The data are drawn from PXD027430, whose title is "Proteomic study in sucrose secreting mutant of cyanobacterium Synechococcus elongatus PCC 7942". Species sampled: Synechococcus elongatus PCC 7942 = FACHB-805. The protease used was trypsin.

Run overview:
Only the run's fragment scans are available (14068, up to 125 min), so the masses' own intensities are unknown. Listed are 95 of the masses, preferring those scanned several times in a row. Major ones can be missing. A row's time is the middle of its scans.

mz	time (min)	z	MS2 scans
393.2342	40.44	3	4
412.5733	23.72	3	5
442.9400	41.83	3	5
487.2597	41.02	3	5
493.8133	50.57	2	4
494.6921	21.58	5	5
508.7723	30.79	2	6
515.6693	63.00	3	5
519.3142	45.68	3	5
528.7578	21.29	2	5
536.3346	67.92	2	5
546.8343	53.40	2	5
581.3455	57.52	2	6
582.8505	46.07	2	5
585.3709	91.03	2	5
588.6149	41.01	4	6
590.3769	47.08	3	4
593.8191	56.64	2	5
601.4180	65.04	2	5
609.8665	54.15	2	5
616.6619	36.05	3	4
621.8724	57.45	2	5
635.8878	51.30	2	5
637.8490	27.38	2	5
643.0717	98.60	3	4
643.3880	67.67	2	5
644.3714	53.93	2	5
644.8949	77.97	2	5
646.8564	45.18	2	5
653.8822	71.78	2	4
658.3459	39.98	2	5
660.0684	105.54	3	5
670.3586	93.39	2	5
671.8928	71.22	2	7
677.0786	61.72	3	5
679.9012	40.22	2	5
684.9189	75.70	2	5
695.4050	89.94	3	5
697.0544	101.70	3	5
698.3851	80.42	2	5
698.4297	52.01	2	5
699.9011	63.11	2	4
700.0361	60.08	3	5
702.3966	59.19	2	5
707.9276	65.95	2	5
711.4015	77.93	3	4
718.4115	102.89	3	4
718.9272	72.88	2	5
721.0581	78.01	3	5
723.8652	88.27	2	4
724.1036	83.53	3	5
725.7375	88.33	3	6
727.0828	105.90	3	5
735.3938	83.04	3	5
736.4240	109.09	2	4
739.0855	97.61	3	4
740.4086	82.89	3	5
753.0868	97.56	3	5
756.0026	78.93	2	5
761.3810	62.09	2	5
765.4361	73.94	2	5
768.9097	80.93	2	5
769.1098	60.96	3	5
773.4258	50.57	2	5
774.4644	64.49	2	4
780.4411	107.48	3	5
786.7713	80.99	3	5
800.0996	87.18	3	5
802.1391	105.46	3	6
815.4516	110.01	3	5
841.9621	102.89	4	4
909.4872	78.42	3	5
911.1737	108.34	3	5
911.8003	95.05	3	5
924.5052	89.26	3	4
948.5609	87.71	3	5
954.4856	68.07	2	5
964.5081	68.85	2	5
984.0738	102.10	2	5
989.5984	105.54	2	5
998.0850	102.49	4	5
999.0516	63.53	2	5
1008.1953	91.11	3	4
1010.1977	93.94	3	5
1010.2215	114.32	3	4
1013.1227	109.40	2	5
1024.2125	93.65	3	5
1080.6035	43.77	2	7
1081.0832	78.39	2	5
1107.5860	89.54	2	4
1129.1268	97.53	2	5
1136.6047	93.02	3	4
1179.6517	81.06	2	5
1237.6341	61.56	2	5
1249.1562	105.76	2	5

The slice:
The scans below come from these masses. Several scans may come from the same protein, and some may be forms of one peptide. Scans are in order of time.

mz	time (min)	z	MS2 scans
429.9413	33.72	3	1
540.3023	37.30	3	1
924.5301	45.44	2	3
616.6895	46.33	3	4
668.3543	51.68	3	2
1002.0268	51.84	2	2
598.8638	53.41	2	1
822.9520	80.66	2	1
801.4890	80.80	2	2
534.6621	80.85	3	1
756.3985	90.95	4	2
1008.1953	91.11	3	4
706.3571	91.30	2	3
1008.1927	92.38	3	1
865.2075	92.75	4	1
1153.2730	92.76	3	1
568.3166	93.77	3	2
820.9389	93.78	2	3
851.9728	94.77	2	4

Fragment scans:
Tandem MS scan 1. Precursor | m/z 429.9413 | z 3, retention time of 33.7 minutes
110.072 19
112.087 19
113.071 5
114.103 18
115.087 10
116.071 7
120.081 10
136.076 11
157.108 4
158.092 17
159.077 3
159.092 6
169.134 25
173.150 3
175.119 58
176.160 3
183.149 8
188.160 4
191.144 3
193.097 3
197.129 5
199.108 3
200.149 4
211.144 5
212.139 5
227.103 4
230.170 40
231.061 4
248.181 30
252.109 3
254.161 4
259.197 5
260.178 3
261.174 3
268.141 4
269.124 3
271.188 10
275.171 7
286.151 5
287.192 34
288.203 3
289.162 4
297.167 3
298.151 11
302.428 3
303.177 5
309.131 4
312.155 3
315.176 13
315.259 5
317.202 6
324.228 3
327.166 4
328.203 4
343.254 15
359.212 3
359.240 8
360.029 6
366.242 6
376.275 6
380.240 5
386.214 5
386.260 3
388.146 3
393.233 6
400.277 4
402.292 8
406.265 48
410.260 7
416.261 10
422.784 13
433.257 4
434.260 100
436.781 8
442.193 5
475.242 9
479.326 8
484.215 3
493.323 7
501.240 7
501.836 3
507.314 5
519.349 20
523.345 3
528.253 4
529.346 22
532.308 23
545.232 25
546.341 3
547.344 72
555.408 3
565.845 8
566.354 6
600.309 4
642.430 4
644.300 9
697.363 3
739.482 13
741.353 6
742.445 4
Match: [TMT6plex]-YRPILLQR, 0.99
Fragment annotation: {"112.087": "immonium R-NH3", "136.076": "immonium Y", "157.108": "y1-H2O", "158.092": "y1-NH3", "175.119": "y1", "230.170": "tag ion", "275.171": "b2²⁺", "286.151": "y2-NH3", "303.177": "y2", "380.240": "b4²⁺", "393.233": "b1", "416.261": "y3", "436.781": "b5²⁺", "493.323": "b6²⁺", "529.346": "y4", "532.308": "b2-NH3", "642.430": "y5", "739.482": "y6", "742.445": "b4-NH3"}

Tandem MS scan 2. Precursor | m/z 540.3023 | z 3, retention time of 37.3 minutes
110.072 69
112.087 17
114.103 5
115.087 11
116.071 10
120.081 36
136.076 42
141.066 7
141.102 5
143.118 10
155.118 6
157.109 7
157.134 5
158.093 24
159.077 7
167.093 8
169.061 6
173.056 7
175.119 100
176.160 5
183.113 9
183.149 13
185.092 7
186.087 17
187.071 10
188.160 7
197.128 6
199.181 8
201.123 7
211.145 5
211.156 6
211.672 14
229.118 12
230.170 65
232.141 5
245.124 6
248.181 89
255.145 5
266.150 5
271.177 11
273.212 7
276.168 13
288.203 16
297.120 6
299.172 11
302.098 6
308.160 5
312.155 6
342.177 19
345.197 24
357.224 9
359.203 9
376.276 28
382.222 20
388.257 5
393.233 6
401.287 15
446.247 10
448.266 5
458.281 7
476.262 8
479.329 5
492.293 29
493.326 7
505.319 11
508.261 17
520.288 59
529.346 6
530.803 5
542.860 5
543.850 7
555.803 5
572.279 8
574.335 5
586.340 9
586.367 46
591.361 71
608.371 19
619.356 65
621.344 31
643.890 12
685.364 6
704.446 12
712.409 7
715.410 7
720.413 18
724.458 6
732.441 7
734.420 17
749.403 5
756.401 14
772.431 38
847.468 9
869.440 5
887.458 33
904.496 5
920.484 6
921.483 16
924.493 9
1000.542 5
Match: RVTYVIDGEGQIIR, 0.99
Fragment annotation: {"112.087": "immonium R-NH3", "120.081": "b2-NH3²⁺", "136.076": "immonium Y", "157.109": "y1-H2O", "158.093": "y1-NH3", "175.119": "y1", "271.177": "y2-NH3", "288.203": "y2", "299.172": "int(GQI)", "302.098": "int(DGE)", "357.224": "b3", "401.287": "y3", "492.293": "a4", "508.261": "b9-H2O²⁺", "520.288": "b4", "529.346": "y4", "586.367": "y5", "591.361": "a5", "619.356": "b5", "704.446": "a6", "715.410": "y6", "732.441": "b6", "772.431": "y7", "847.468": "b7", "869.440": "y8-H2O", "887.458": "y8", "904.496": "b8", "1000.542": "y9"}

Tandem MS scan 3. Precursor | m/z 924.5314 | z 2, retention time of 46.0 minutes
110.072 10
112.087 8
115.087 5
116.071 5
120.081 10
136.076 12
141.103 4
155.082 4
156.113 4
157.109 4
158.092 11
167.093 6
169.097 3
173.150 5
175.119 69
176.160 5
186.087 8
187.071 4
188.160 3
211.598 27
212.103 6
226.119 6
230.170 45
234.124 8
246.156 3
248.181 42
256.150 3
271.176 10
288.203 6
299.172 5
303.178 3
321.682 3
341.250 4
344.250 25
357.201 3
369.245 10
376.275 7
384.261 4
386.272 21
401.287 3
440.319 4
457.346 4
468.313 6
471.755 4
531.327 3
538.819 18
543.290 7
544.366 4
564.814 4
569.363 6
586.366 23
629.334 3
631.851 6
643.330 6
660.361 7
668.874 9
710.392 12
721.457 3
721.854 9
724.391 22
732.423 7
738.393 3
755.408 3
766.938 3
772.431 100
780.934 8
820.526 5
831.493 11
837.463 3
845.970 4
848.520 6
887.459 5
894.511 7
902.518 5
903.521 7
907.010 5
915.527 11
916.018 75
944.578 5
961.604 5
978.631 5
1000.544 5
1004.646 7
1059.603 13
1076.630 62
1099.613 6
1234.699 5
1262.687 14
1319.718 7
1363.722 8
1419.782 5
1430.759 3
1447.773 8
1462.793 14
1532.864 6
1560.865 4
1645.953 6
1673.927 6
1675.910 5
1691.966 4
Against scan 2, this peptide measures about 229.16 Da heavier. The peaks in common include scan 2's y1, y2, y3, y5, y7, y8 and y9. Moved by the same mass: scan 2's b5 to 848.520, b6 to 961.604, b7 to 1076.630.
Match: [TMT6plex]-RVTYVIDGEGQIIR, 0.99
Fragment annotation: {"112.087": "immonium R-NH3", "136.076": "immonium Y", "157.109": "y1-H2O", "158.092": "y1-NH3", "175.119": "y1", "186.087": "int(GQ)", "187.071": "int(GE)", "230.170": "tag ion", "271.176": "y2-NH3", "288.203": "y2", "299.172": "int(GQI)", "384.261": "y3-NH3", "386.272": "b1", "401.287": "y3", "457.346": "a2", "468.313": "b2-NH3", "538.819": "b7²⁺", "569.363": "b3-NH3", "586.366": "y5", "631.851": "b9²⁺", "660.361": "b10²⁺", "724.391": "b11²⁺", "732.423": "b4-NH3", "755.408": "y7-NH3", "772.431": "y7", "780.934": "b12²⁺", "820.526": "a5", "831.493": "b5-NH3", "848.520": "b5", "887.459": "y8", "915.527": "parent-H2O²⁺", "916.018": "parent-NH3²⁺", "944.578": "b6-NH3", "961.604": "b6", "1000.544": "y9", "1059.603": "b7-NH3", "1076.630": "b7", "1099.613": "y10", "1234.699": "a9", "1262.687": "b9", "1319.718": "b10", "1363.722": "y12", "1419.782": "a11", "1430.759": "b11-NH3", "1447.773": "b11", "1462.793": "y13", "1532.864": "a12", "1560.865": "b12"}

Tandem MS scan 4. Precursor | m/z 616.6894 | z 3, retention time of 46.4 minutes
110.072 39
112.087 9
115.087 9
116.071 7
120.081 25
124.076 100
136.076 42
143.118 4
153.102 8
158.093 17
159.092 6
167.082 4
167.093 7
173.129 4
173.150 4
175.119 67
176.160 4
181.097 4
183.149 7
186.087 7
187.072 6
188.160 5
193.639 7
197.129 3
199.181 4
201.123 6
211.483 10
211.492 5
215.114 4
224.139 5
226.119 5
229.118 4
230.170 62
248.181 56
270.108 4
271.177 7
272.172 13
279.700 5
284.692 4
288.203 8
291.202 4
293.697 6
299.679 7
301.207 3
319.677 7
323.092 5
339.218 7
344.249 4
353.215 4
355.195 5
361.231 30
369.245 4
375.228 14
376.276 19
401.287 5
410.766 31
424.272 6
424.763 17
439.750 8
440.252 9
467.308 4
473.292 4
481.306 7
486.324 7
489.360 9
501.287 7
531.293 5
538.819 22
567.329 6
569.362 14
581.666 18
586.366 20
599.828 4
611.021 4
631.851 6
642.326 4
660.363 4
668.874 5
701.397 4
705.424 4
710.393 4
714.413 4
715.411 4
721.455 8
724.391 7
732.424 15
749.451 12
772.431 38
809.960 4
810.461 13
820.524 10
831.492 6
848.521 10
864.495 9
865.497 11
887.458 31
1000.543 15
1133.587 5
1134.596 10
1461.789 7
Same neutral mass as scan 3, at another charge and at about the same time. Recurring here: that scan's b11²⁺, y1, y2, y3, y5, y7, y8 and y9.
Match: [TMT6plex]-RVTYVIDGEGQIIR, 0.99
Fragment annotation: {"112.087": "immonium R-NH3", "136.076": "immonium Y", "158.093": "y1-NH3", "175.119": "y1", "193.639": "b1²⁺", "230.170": "tag ion", "271.177": "y2-NH3", "284.692": "b3-H2O²⁺", "288.203": "y2", "293.697": "b3²⁺", "375.228": "b4²⁺", "401.287": "y3", "424.763": "b5²⁺", "481.306": "b6²⁺", "538.819": "b7²⁺", "567.329": "b8²⁺", "569.362": "b3-NH3", "586.366": "y5", "631.851": "b9²⁺", "660.363": "b10²⁺", "715.411": "y6", "721.455": "a4", "724.391": "b11²⁺", "732.424": "b4-NH3", "749.451": "b4", "772.431": "y7", "820.524": "a5", "831.492": "b5-NH3", "848.521": "b5", "887.458": "y8", "1000.543": "y9"}

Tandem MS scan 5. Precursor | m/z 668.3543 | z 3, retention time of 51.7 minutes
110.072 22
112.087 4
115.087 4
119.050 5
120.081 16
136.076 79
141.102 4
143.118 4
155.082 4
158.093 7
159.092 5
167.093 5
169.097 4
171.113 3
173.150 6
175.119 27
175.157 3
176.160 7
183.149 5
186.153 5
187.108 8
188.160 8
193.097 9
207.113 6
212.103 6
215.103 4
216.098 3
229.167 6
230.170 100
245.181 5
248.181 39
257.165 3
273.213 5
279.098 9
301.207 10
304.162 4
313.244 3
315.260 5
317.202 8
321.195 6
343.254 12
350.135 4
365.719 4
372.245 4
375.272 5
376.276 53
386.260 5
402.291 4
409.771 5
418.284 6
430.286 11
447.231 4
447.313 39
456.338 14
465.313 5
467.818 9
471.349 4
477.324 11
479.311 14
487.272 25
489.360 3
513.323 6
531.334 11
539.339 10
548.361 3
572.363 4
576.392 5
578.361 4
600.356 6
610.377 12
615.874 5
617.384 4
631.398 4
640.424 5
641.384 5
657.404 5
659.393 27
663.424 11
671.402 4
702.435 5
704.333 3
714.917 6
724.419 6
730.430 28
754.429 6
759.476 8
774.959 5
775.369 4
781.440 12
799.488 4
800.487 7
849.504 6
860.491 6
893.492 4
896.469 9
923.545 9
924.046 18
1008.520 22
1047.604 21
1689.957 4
Match: [TMT6plex]-SITQAYDVDGGGYAK[TMT6plex], 0.99
Fragment annotation: {"136.076": "immonium Y", "230.170": "tag ion", "317.202": "b1", "350.135": "int(AYD)", "376.276": "y1", "402.291": "a2", "430.286": "b2", "447.313": "y2", "513.323": "b3-H2O", "531.334": "b3", "610.377": "y3", "631.398": "a4", "641.384": "b4-H2O", "659.393": "b4", "702.435": "a5", "724.419": "y5", "730.430": "b5", "781.440": "y6", "893.492": "b6", "896.469": "y7", "1008.520": "b7"}

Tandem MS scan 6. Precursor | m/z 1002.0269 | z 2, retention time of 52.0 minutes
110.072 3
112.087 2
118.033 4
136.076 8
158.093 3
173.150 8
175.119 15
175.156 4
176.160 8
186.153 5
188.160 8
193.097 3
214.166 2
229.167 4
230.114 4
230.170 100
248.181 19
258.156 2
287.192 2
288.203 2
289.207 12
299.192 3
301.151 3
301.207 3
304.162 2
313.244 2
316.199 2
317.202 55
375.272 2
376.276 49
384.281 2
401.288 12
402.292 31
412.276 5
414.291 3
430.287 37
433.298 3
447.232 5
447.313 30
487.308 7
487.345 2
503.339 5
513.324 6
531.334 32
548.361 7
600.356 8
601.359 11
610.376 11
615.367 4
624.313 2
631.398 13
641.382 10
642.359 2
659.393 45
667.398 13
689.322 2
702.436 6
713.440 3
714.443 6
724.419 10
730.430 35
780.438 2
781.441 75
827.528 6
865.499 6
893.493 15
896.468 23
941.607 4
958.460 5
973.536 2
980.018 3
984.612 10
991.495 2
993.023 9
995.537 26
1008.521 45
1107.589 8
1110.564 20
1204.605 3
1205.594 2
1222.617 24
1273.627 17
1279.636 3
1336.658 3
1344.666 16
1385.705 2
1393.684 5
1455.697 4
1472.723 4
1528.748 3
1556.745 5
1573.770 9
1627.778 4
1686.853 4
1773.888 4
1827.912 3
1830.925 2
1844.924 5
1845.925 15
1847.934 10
The same neutral mass as scan 5, at another charge and at about the same time. The peaks in common include scan 5's b6, b7, y1, y2, y3, y5, y6 and y7.
Match: [TMT6plex]-SITQAYDVDGGGYAK[TMT6plex], 0.99
Fragment annotation: {"136.076": "immonium Y", "230.114": "int(TQ)", "230.170": "tag ion", "289.207": "a1", "301.151": "int(TQA)", "317.202": "b1", "376.276": "y1", "402.292": "a2", "412.276": "b2-H2O", "430.287": "b2", "447.313": "y2", "503.339": "a3", "513.324": "b3-H2O", "531.334": "b3", "610.376": "y3", "631.398": "a4", "641.382": "b4-H2O", "659.393": "b4", "667.398": "y4", "702.436": "a5", "724.419": "y5", "730.430": "b5", "781.441": "y6", "865.499": "a6", "893.493": "b6", "896.468": "y7", "991.495": "b7-NH3", "993.023": "parent-H2O²⁺", "995.537": "y8", "1008.521": "b7", "1107.589": "b8", "1110.564": "y9", "1204.605": "b9-H2O", "1205.594": "b9-NH3", "1222.617": "b9", "1273.627": "y10", "1279.636": "b10", "1336.658": "b11", "1344.666": "y11", "1393.684": "b12", "1455.697": "y12-NH3", "1472.723": "y12", "1528.748": "a13", "1556.745": "b13", "1573.770": "y13", "1627.778": "b14", "1686.853": "y14"}

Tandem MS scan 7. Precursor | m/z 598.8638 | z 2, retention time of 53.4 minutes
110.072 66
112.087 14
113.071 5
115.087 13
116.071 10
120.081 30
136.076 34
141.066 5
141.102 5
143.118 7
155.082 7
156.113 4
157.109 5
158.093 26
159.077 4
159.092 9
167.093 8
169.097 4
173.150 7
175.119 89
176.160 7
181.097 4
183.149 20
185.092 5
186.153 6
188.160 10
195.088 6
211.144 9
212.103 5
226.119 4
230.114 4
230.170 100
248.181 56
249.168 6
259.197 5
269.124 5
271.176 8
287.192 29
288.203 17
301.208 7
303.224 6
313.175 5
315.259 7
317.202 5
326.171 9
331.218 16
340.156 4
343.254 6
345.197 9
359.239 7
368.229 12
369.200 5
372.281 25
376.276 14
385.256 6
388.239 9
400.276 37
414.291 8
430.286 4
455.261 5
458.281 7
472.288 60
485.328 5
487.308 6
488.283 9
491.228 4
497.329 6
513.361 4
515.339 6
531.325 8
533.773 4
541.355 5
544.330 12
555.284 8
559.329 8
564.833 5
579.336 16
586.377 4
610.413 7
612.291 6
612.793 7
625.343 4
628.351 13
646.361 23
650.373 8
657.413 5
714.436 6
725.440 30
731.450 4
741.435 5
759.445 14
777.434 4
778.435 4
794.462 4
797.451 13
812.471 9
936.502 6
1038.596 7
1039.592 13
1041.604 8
Match: [TMT6plex]-GLPIDSPLR, 0.99
Fragment annotation: {"112.087": "immonium R-NH3", "157.109": "y1-H2O", "158.093": "y1-NH3", "175.119": "y1", "230.170": "tag ion", "259.197": "a1", "271.176": "y2-NH3", "287.192": "b1", "288.203": "y2", "326.171": "int(PID)", "368.229": "y3-NH3", "372.281": "a2", "385.256": "y3", "400.276": "b2", "455.261": "y4-NH3", "472.288": "y4", "497.329": "b3", "610.413": "b4", "725.440": "b5", "794.462": "b6-H2O", "797.451": "y7", "812.471": "b6"}
Another precursor seems to contribute: [TMT6plex]-SAVGLLSDRWPESAAHEALR (4+, m/z 599.32): y3 359.239, b2 388.239, b3 487.308, y4 488.283, b4 544.330, y5 625.343, b5 657.413

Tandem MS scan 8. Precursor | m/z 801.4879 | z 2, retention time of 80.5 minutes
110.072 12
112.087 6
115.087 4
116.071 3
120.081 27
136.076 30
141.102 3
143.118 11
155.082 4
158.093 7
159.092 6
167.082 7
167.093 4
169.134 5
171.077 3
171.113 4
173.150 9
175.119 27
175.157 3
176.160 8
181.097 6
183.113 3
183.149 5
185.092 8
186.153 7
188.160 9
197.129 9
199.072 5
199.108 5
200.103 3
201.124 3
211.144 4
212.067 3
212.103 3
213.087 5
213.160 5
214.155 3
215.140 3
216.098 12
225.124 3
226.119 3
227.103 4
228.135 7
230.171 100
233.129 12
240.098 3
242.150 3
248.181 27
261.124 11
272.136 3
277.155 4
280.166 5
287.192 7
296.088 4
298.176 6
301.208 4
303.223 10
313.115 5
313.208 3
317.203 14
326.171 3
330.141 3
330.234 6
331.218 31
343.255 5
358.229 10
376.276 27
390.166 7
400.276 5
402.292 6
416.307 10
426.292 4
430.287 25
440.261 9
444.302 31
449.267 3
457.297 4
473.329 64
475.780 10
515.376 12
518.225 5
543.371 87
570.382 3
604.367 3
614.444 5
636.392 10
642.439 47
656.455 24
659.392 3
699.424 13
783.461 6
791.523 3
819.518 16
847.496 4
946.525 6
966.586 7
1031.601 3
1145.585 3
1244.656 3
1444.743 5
Match: [TMT6plex]-TIVLYFYPK[TMT6plex], 0.99
Fragment annotation: {"120.081": "immonium F", "136.076": "immonium Y", "230.171": "tag ion", "303.223": "a1", "331.218": "b1", "376.276": "y1", "416.307": "a2", "426.292": "b2-H2O", "444.302": "b2", "473.329": "y2", "515.376": "a3", "543.371": "b3", "636.392": "y3", "656.455": "b4", "783.461": "y4", "791.523": "a5", "819.518": "b5", "946.525": "y5", "966.586": "b6"}

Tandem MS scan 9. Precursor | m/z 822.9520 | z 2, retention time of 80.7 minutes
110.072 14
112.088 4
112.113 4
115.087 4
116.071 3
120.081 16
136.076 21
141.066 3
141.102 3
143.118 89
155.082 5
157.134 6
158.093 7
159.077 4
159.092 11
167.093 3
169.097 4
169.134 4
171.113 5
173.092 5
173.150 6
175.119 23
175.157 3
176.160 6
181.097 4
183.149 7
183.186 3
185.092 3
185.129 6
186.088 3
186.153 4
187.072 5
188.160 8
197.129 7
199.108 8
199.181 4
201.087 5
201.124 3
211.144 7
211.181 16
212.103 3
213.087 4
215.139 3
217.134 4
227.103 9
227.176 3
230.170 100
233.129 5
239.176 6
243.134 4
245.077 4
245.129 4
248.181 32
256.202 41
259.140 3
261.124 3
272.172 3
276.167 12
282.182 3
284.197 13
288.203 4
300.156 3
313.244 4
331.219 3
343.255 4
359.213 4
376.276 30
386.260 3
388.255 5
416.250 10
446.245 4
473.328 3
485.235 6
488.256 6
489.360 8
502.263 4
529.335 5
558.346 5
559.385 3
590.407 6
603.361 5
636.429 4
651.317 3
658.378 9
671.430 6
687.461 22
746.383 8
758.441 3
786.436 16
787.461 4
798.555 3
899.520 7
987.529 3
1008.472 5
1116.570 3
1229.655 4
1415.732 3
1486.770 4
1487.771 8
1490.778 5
Match: [TMT6plex]-WLEQIPFPETR, 0.99
Fragment annotation: {"112.088": "immonium R-NH3", "120.081": "immonium F", "158.093": "y1-NH3", "159.092": "immonium W", "175.119": "y1", "230.170": "tag ion", "259.140": "y2-NH3", "276.167": "y2", "388.255": "a1", "416.250": "b1", "485.235": "y4-NH3", "502.263": "y4", "529.335": "b2", "658.378": "b3", "746.383": "y6", "758.441": "a4", "786.436": "b4", "899.520": "b5", "987.529": "y8", "1116.570": "y9", "1229.655": "y10"}

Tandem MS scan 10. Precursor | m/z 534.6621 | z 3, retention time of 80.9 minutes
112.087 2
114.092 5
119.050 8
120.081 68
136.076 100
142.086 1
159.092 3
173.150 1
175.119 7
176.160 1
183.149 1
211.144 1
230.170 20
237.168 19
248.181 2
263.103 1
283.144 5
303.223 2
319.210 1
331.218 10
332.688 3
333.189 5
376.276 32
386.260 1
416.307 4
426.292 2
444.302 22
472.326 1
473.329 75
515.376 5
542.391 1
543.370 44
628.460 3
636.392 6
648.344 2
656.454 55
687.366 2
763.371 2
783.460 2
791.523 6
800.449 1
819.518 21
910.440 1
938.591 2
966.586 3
Same neutral mass as scan 8, in a different charge state and at about the same time. The peaks in common include scan 8's b3, b4, b5, b6, y1, y2, y3 and y4.
Match: [TMT6plex]-TIVLYFYPK[TMT6plex], 0.99
Fragment annotation: {"120.081": "immonium F", "136.076": "immonium Y", "230.170": "tag ion", "237.168": "y2²⁺", "303.223": "a1", "331.218": "b1", "376.276": "y1", "416.307": "a2", "426.292": "b2-H2O", "444.302": "b2", "473.329": "y2", "515.376": "a3", "543.370": "b3", "628.460": "a4", "636.392": "y3", "656.454": "b4", "783.460": "y4", "791.523": "a5", "819.518": "b5", "938.591": "a6", "966.586": "b6"}

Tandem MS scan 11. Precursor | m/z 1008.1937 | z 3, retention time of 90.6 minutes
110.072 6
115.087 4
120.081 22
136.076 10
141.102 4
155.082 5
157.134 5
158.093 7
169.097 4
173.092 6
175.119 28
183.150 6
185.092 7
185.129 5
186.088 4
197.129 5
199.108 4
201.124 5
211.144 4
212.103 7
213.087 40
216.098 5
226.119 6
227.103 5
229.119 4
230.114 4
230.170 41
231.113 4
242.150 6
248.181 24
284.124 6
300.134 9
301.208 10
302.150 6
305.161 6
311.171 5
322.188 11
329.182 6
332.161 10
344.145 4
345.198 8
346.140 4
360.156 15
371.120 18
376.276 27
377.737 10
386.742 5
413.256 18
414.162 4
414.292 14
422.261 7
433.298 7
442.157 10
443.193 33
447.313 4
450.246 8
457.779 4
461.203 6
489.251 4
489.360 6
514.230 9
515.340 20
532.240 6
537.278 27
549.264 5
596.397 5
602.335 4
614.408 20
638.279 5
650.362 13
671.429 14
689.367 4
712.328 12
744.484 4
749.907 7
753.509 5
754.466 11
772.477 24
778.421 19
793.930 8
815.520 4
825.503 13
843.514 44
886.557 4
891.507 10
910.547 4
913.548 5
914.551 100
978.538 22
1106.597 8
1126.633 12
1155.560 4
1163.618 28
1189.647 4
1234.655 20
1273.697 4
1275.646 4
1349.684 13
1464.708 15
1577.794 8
Match: [TMT6plex]-ALTVGTAAPDFTALDDAGQSIQLSQFR, 0.99
Fragment annotation: {"120.081": "immonium F", "141.102": "int(AP-CO)", "155.082": "int(TA-H2O)", "157.134": "int(AL-CO)", "158.093": "y1-NH3", "169.097": "int(AP)", "173.092": "int(TA)", "175.119": "y1", "185.092": "int(PD-CO)", "185.129": "int(AL)", "186.088": "int(GQ)", "201.124": "int(TV)", "212.103": "int(GTA-H2O)", "213.087": "int(PD)", "216.098": "int(QS)", "229.119": "int(LD)", "230.114": "int(GTA)", "230.170": "tag ion", "242.150": "int(IQ)", "284.124": "int(APD)", "301.208": "b1", "305.161": "y2-NH3", "311.171": "int(QSI-H2O)", "322.188": "y2", "329.182": "int(QSI)", "344.145": "int(LDD)", "360.156": "int(PDF)", "414.292": "b2", "450.246": "y3", "461.203": "int(PDFT)", "515.340": "b3", "532.240": "int(PDFTA)", "537.278": "y4", "596.397": "b4-H2O", "614.408": "b4", "650.362": "y5", "671.429": "b5", "744.484": "a6", "754.466": "b6-H2O", "772.477": "b6", "778.421": "y6", "815.520": "a7", "825.503": "b7-H2O", "843.514": "b7", "886.557": "a8", "891.507": "y7", "914.551": "b8", "978.538": "y8", "1106.597": "y9", "1126.633": "b10", "1163.618": "y10", "1234.655": "y11", "1273.697": "b11", "1349.684": "y12", "1464.708": "y13", "1577.794": "y14"}

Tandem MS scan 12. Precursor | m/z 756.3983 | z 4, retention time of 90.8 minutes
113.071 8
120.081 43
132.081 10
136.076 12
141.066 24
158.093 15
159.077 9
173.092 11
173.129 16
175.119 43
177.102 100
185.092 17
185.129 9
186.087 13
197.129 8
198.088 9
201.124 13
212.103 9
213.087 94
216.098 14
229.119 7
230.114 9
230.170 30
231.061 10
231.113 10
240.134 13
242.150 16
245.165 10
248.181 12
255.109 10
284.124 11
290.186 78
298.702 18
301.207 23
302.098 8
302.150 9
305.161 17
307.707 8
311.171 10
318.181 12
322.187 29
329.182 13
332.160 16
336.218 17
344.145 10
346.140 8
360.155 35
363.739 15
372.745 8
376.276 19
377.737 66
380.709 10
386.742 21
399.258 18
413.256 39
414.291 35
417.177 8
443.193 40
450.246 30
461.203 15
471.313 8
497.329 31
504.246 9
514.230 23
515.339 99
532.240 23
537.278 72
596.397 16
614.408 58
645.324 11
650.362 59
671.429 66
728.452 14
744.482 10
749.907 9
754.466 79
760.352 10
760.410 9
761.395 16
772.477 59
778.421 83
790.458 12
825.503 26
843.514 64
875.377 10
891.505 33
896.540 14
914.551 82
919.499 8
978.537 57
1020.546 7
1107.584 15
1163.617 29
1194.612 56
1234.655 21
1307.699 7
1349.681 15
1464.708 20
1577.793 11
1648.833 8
Same neutral mass as scan 11, in a different charge state and at about the same time. Recurring here: scan 11's y6, y7, y8, y10, y11, y12, y13 and y14.
Match: [TMT6plex]-ALTVGTAAPDFTALDDAGQSIQLSQFR, 0.99
Fragment annotation: {"120.081": "immonium F", "141.066": "int(GT-H2O)", "158.093": "y1-NH3", "159.077": "int(GT)", "173.092": "int(TA)", "173.129": "int(TV-CO)", "175.119": "y1", "185.092": "int(PD-CO)", "185.129": "int(AL)", "186.087": "int(GQ)", "198.088": "int(QS-H2O)", "201.124": "int(TV)", "212.103": "int(GTA-H2O)", "213.087": "int(PD)", "216.098": "int(QS)", "229.119": "int(LD)", "230.114": "int(GTA)", "230.170": "tag ion", "231.061": "int(DD)", "240.134": "int(AAP)", "242.150": "int(IQ)", "284.124": "int(APD)", "301.207": "b1", "302.098": "int(DDA)", "305.161": "y2-NH3", "311.171": "int(QSI-H2O)", "322.187": "y2", "329.182": "int(QSI)", "344.145": "int(LDD)", "360.155": "int(PDF)", "380.709": "y6-H2O²⁺", "414.291": "b2", "450.246": "y3", "461.203": "int(PDFT)", "497.329": "b3-H2O", "515.339": "b3", "532.240": "int(PDFTA)", "537.278": "y4", "596.397": "b4-H2O", "614.408": "b4", "645.324": "int(PDFTAL)", "650.362": "y5", "671.429": "b5", "744.482": "a6", "754.466": "b6-H2O", "760.410": "y6-H2O", "761.395": "y6-NH3", "772.477": "b6", "778.421": "y6", "825.503": "b7-H2O", "843.514": "b7", "891.505": "y7", "896.540": "b8-H2O", "914.551": "b8", "978.537": "y8", "1163.617": "y10", "1234.655": "y11", "1349.681": "y12", "1464.708": "y13", "1577.793": "y14", "1648.833": "y15"}

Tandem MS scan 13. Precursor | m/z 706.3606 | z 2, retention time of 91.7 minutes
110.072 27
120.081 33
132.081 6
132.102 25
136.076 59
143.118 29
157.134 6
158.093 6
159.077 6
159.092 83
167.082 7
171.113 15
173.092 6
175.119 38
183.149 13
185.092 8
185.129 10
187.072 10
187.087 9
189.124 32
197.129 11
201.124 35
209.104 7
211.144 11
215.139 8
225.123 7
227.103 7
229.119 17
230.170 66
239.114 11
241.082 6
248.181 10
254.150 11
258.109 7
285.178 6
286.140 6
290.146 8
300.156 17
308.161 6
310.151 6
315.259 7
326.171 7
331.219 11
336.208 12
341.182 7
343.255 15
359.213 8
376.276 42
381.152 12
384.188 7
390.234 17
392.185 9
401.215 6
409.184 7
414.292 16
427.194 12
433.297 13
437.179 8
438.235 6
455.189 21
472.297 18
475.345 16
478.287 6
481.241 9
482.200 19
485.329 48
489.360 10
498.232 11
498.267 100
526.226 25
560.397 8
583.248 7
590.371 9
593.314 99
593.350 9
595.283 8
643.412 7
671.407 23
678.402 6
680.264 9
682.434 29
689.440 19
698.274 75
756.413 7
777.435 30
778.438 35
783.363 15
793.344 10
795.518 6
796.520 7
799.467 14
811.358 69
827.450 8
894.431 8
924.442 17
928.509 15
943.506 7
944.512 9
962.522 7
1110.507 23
Match: TDTHAGDILADLGL, 0.90
Fragment annotation: {"110.072": "immonium H", "132.102": "y1", "171.113": "y2-H2O", "189.124": "y2", "427.194": "a4", "437.179": "b4-H2O", "455.189": "b4", "498.232": "a5", "526.226": "b5", "583.248": "b6", "680.264": "b7-H2O", "698.274": "b7", "783.363": "a8", "793.344": "b8-H2O", "811.358": "b8", "924.442": "b9", "1110.507": "b11"}

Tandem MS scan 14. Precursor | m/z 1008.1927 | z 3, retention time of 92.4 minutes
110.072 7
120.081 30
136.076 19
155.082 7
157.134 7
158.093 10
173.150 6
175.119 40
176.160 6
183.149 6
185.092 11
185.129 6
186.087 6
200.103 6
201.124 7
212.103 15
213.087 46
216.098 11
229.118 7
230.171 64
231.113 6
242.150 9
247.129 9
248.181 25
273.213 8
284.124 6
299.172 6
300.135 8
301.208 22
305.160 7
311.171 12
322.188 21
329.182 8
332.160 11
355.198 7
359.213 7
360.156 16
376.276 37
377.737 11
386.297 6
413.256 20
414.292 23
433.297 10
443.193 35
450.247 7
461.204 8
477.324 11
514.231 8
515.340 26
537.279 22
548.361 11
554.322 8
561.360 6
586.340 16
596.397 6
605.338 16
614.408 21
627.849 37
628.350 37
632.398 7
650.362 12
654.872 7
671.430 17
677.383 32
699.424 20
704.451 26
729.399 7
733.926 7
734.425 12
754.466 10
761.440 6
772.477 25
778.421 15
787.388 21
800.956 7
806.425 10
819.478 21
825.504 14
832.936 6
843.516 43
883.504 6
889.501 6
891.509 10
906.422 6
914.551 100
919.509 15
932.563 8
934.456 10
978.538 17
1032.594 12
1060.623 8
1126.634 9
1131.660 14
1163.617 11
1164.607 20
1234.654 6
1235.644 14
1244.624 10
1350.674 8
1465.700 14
The same precursor as scan 11, but 2 min later. Shared peaks include that scan's y3, y4, y5, y6, y7, y8, y10 and y11.
Match: [TMT6plex]-ALTVGTAAPDFTALDDAGQSIQLSQFR, 0.99
Fragment annotation: {"120.081": "immonium F", "158.093": "y1-NH3", "175.119": "y1", "230.171": "tag ion", "273.213": "a1", "284.124": "int(APD)", "301.208": "b1", "305.160": "y2-NH3", "311.171": "int(QSI-H2O)", "322.188": "y2", "329.182": "int(QSI)", "360.156": "int(PDF)", "386.297": "a2", "414.292": "b2", "450.247": "y3", "461.204": "int(PDFT)", "515.340": "b3", "537.279": "y4", "596.397": "b4-H2O", "614.408": "b4", "650.362": "y5", "671.430": "b5", "754.466": "b6-H2O", "772.477": "b6", "778.421": "y6", "825.504": "b7-H2O", "843.516": "b7", "891.509": "y7", "914.551": "b8", "978.538": "y8", "1126.634": "b10", "1163.617": "y10", "1234.654": "y11"}

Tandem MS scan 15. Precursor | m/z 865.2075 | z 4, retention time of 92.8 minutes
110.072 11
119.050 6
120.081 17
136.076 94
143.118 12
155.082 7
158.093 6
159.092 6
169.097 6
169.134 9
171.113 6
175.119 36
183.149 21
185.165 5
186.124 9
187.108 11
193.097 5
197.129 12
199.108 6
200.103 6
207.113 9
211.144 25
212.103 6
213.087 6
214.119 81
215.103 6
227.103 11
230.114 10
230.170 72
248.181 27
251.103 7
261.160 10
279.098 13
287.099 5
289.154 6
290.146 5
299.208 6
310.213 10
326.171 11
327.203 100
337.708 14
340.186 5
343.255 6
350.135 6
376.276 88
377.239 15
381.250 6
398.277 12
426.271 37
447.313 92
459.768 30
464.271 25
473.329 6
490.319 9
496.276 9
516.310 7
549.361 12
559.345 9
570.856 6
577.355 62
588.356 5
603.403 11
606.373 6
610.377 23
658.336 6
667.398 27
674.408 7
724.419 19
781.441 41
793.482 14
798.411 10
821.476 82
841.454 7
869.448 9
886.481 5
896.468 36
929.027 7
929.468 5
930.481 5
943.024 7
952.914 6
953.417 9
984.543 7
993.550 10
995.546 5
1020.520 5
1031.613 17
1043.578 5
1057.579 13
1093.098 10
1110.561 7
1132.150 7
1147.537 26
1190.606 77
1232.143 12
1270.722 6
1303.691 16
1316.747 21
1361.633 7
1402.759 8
Against scan 5, this peptide measures about 1454.76 Da heavier. Shared peaks include scan 5's y1, y2, y3, y5, y6 and y7.
Match: [TMT6plex]-FSLPFPLVADPDRSITQAYDVDGGGYAK[TMT6plex], 0.99
Fragment annotation: {"120.081": "immonium F", "136.076": "immonium Y", "143.118": "int(VA-CO)", "171.113": "int(VA)", "183.149": "int(LP-CO)", "187.108": "int(DV-CO)", "200.103": "int(QA)", "211.144": "int(LP)", "212.103": "int(TQ-H2O)", "213.087": "int(DP)", "215.103": "int(DV)", "230.114": "int(TQ)", "230.170": "tag ion", "251.103": "int(YD-CO)", "279.098": "int(YD)", "287.099": "int(DGGG)", "310.213": "int(PLV)", "350.135": "int(AYD)", "376.276": "y1", "377.239": "b1", "381.250": "int(PLVA)", "447.313": "y2", "464.271": "b2", "496.276": "int(PLVAD)", "549.361": "a3", "559.345": "b3-H2O", "577.355": "b3", "610.377": "y3", "667.398": "y4", "674.408": "b4", "724.419": "y5", "781.441": "y6", "793.482": "a5", "821.476": "b5", "886.481": "b14²⁺", "896.468": "y7", "943.024": "b15²⁺", "984.543": "b16-H2O²⁺", "993.550": "b16²⁺", "995.546": "y8", "1031.613": "b7", "1057.579": "b17²⁺", "1093.098": "b18²⁺", "1110.561": "y9", "1232.143": "b20²⁺", "1316.747": "b10"}

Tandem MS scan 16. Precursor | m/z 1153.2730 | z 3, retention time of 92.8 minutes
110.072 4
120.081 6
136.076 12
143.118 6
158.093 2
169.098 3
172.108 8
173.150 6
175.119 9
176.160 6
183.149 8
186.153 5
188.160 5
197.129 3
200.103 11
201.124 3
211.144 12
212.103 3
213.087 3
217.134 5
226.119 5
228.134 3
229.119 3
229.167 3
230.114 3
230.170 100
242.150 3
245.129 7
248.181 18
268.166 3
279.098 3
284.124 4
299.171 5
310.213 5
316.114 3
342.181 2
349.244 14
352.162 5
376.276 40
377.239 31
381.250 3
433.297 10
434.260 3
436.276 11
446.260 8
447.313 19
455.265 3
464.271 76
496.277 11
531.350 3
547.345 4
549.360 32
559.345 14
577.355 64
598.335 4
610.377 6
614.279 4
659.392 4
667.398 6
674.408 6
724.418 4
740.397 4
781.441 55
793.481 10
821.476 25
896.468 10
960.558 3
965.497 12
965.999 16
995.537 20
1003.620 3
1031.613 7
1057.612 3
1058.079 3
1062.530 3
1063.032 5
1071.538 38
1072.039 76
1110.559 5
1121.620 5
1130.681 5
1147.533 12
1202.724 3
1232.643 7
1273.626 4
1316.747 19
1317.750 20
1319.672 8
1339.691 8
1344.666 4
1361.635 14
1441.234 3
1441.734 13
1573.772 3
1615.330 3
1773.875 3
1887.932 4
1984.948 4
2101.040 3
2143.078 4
Same neutral mass as scan 15, in a different charge state and at about the same time. The peaks in common include that scan's y2, y3, y4, y5, y6, y7, y8 and y9.
Match: [TMT6plex]-FSLPFPLVADPDRSITQAYDVDGGGYAK[TMT6plex], 0.99
Fragment annotation: {"120.081": "immonium F", "136.076": "immonium Y", "172.108": "int(QA-CO)", "183.149": "int(LP-CO)", "200.103": "int(QA)", "201.124": "int(SL)", "211.144": "int(LP)", "212.103": "int(TQ-H2O)", "213.087": "int(DP)", "217.134": "int(PF-CO)", "230.114": "int(TQ)", "230.170": "tag ion", "245.129": "int(PF)", "279.098": "int(YD)", "284.124": "int(ADP)", "310.213": "int(PLV)", "342.181": "int(PFP)", "349.244": "a1", "376.276": "y1", "377.239": "b1", "381.250": "int(PLVA)", "436.276": "a2", "446.260": "b2-H2O", "447.313": "y2", "455.265": "int(LPFP)", "464.271": "b2", "496.277": "int(PLVAD)", "549.360": "a3", "559.345": "b3-H2O", "577.355": "b3", "610.377": "y3", "667.398": "y4", "674.408": "b4", "724.418": "y5", "781.441": "y6", "793.481": "a5", "821.476": "b5", "896.468": "y7", "965.497": "y16²⁺", "965.999": "y16²⁺+i", "995.537": "y8", "1003.620": "a7", "1031.613": "b7", "1062.530": "y18-H2O²⁺", "1063.032": "y18-NH3²⁺", "1071.538": "y18²⁺", "1072.039": "y18²⁺+i", "1110.559": "y9", "1130.681": "b8", "1273.626": "y10", "1316.747": "b10", "1317.750": "b10+i", "1344.666": "y11", "1441.234": "y25²⁺", "1573.772": "y13", "1773.875": "y15"}

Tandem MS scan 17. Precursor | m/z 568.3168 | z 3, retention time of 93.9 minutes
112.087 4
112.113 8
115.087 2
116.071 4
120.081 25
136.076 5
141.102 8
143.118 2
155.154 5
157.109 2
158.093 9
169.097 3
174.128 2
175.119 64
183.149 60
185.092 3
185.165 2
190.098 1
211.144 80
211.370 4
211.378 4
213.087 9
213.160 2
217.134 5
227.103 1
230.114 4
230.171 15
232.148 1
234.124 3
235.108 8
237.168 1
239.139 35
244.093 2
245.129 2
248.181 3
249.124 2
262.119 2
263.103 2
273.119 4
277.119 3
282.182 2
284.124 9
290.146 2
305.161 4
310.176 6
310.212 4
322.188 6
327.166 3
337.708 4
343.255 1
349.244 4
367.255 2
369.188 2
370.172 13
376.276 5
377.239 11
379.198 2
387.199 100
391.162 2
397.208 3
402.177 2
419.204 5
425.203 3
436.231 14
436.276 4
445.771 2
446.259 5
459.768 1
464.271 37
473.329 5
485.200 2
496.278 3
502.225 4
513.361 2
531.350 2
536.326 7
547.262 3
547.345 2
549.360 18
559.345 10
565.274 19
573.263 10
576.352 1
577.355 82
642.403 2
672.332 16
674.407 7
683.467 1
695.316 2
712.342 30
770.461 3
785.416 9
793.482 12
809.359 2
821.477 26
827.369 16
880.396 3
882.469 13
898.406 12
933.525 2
Relative to scan 16, this peptide measures about 1754.87 Da lighter. The peaks in common include that scan's b1, b2, b3, b4 and b5.
Match: [TMT6plex]-FSLPFPLVADPDR, 0.99
Fragment annotation: {"112.087": "immonium R-NH3", "120.081": "immonium F", "157.109": "y1-H2O", "158.093": "y1-NH3", "175.119": "y1", "183.149": "int(LP-CO)", "185.092": "int(DP-CO)", "185.165": "int(LV-CO)", "211.144": "int(LP)", "213.087": "int(DP)", "213.160": "int(LV)", "217.134": "int(PF-CO)", "230.171": "tag ion", "245.129": "int(PF)", "273.119": "y2-NH3", "284.124": "int(ADP)", "290.146": "y2", "310.212": "int(PLV)", "349.244": "a1", "369.188": "y3-H2O", "370.172": "y3-NH3", "377.239": "b1", "387.199": "y3", "436.276": "a2", "446.259": "b2-H2O", "464.271": "b2", "485.200": "y4-NH3", "496.278": "int(PLVAD)", "502.225": "y4", "549.360": "a3", "559.345": "b3-H2O", "573.263": "y5", "577.355": "b3", "672.332": "y6", "674.407": "b4", "785.416": "y7", "793.482": "a5", "821.477": "b5", "882.469": "y8"}

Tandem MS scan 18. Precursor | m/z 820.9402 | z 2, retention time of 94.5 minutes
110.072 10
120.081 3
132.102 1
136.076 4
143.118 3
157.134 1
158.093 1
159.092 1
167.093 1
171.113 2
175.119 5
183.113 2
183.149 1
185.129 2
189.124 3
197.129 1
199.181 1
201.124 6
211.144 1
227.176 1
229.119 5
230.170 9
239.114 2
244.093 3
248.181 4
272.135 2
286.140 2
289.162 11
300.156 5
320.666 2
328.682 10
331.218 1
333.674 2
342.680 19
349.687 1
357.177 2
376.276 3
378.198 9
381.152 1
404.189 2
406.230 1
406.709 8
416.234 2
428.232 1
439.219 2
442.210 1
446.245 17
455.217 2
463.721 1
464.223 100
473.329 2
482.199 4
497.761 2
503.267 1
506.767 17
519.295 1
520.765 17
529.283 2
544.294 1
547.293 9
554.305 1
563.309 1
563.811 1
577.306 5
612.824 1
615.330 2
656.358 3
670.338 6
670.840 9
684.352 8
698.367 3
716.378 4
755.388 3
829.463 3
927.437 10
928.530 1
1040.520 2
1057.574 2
Against scan 13, this peptide measures about 229.16 Da heavier. Shared peaks include scan 13's y1 and y2. Moved by the same mass: that scan's b4 to 684.352, b5 to 755.388, b7 to 927.437, b8 to 1040.520.
Match: [TMT6plex]-TDTHAGDILADLGL, 0.99
Fragment annotation: {"110.072": "immonium H", "132.102": "y1", "157.134": "int(LA-CO)", "171.113": "y2-H2O", "185.129": "int(LA)", "189.124": "y2", "199.181": "int(IL-CO)", "201.124": "int(DI-CO)", "227.176": "int(IL)", "229.119": "int(DI)", "230.170": "tag ion", "239.114": "int(TH)", "244.093": "int(AGD)", "286.140": "int(GDI)", "300.156": "int(LAD)", "331.218": "b1", "357.177": "int(AGDI)", "381.152": "int(HAGD)", "428.232": "b2-H2O", "446.245": "b2", "455.217": "b7-H2O²⁺", "464.223": "b7²⁺", "519.295": "a3", "520.765": "b8²⁺", "529.283": "b3-H2O", "547.293": "b3", "577.306": "b9²⁺", "612.824": "b10²⁺", "656.358": "a4", "670.338": "b11²⁺", "670.840": "b11²⁺+i", "684.352": "b4", "755.388": "b5", "829.463": "y8", "927.437": "b7", "1040.520": "b8"}

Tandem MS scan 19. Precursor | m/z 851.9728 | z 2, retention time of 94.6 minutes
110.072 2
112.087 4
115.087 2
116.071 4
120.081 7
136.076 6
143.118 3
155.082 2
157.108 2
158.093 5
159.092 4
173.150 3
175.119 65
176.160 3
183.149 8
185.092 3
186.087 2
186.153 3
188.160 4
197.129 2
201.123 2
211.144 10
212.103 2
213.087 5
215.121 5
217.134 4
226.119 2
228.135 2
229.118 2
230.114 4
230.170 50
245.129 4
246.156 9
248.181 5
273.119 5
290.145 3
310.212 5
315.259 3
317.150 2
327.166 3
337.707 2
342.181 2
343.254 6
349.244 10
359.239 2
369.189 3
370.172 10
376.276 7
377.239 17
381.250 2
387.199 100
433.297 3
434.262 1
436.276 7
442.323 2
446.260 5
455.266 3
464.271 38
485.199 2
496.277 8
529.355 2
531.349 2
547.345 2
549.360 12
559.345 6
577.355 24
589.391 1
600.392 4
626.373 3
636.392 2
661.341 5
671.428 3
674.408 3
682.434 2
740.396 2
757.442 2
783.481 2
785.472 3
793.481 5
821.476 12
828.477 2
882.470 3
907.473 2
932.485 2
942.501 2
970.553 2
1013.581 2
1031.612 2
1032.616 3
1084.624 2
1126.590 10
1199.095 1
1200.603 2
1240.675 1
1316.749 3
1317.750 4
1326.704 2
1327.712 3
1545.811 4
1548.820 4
Same neutral mass as scan 17, in a different charge state. Shared peaks include that scan's b2, b3, b4, b5, y1, y2, y3 and y8.
Match: [TMT6plex]-FSLPFPLVADPDR, 0.99
Fragment annotation: {"112.087": "immonium R-NH3", "120.081": "immonium F", "157.108": "y1-H2O", "158.093": "y1-NH3", "175.119": "y1", "183.149": "int(LP-CO)", "185.092": "int(DP-CO)", "201.123": "int(SL)", "211.144": "int(LP)", "213.087": "int(DP)", "217.134": "int(PF-CO)", "230.170": "tag ion", "245.129": "int(PF)", "273.119": "y2-NH3", "290.145": "y2", "310.212": "int(PLV)", "342.181": "int(PFP)", "349.244": "a1", "369.189": "y3-H2O", "370.172": "y3-NH3", "377.239": "b1", "381.250": "int(PLVA)", "387.199": "y3", "436.276": "a2", "446.260": "b2-H2O", "455.266": "int(LPFP)", "464.271": "b2", "485.199": "y4-NH3", "496.277": "int(PLVAD)", "549.360": "a3", "559.345": "b3-H2O", "577.355": "b3", "674.408": "b4", "793.481": "a5", "821.476": "b5", "882.470": "y8", "1031.612": "b7", "1032.616": "b7+i", "1126.590": "y10", "1316.749": "b10", "1317.750": "b10+i", "1326.704": "y12", "1327.712": "y12+i"}

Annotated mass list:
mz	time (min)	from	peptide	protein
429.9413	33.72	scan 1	[TMT6plex]-YRPILLQR	Probable soluble lytic transglycosylase (Q31LA8)
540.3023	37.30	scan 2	RVTYVIDGEGQIIR	thioredoxin-dependent peroxiredoxin (Q31L59)
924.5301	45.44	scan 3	[TMT6plex]-RVTYVIDGEGQIIR	thioredoxin-dependent peroxiredoxin (Q31L59)
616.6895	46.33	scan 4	[TMT6plex]-RVTYVIDGEGQIIR	thioredoxin-dependent peroxiredoxin (Q31L59)
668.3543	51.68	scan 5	[TMT6plex]-SITQAYDVDGGGYAK[TMT6plex]	thioredoxin-dependent peroxiredoxin (Q31L59)
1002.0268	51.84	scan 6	[TMT6plex]-SITQAYDVDGGGYAK[TMT6plex]	thioredoxin-dependent peroxiredoxin (Q31L59)
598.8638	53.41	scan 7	[TMT6plex]-GLPIDSPLR	Probable soluble lytic transglycosylase (Q31LA8)
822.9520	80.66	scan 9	[TMT6plex]-WLEQIPFPETR	Probable soluble lytic transglycosylase (Q31LA8)
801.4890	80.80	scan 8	[TMT6plex]-TIVLYFYPK[TMT6plex]	thioredoxin-dependent peroxiredoxin (Q31L59)
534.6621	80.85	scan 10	[TMT6plex]-TIVLYFYPK[TMT6plex]	thioredoxin-dependent peroxiredoxin (Q31L59)
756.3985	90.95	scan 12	[TMT6plex]-ALTVGTAAPDFTALDDAGQSIQLSQFR	thioredoxin-dependent peroxiredoxin (Q31L59)
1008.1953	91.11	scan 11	[TMT6plex]-ALTVGTAAPDFTALDDAGQSIQLSQFR	thioredoxin-dependent peroxiredoxin (Q31L59)
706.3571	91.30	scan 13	TDTHAGDILADLGL	thioredoxin-dependent peroxiredoxin (Q31L59)
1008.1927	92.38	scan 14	[TMT6plex]-ALTVGTAAPDFTALDDAGQSIQLSQFR	thioredoxin-dependent peroxiredoxin (Q31L59)
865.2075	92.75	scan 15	[TMT6plex]-FSLPFPLVADPDRSITQAYDVDGGGYAK[TMT6plex]	thioredoxin-dependent peroxiredoxin (Q31L59)
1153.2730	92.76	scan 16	[TMT6plex]-FSLPFPLVADPDRSITQAYDVDGGGYAK[TMT6plex]	thioredoxin-dependent peroxiredoxin (Q31L59)
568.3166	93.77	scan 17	[TMT6plex]-FSLPFPLVADPDR	thioredoxin-dependent peroxiredoxin (Q31L59)
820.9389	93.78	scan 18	[TMT6plex]-TDTHAGDILADLGL	thioredoxin-dependent peroxiredoxin (Q31L59)
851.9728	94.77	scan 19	[TMT6plex]-FSLPFPLVADPDR	thioredoxin-dependent peroxiredoxin (Q31L59)

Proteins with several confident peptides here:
- Scans 1, 7 and 9: 3 peptides of Probable soluble lytic transglycosylase (Synpcc7942_2131, Q31LA8). These scans cover residues 331-338, 511-519 and 650-660 of its 690 residues.
- Scans 2, 3, 4, 5, 6, 8, 10, 11, 12, 13, 14, 15, 16, 17, 18 and 19: 7 peptides of thioredoxin-dependent peroxiredoxin (Synpcc7942_2180, Q31L59). These scans cover residues 2-28, 31-39, 84-125 and 132-145 of its 145 residues.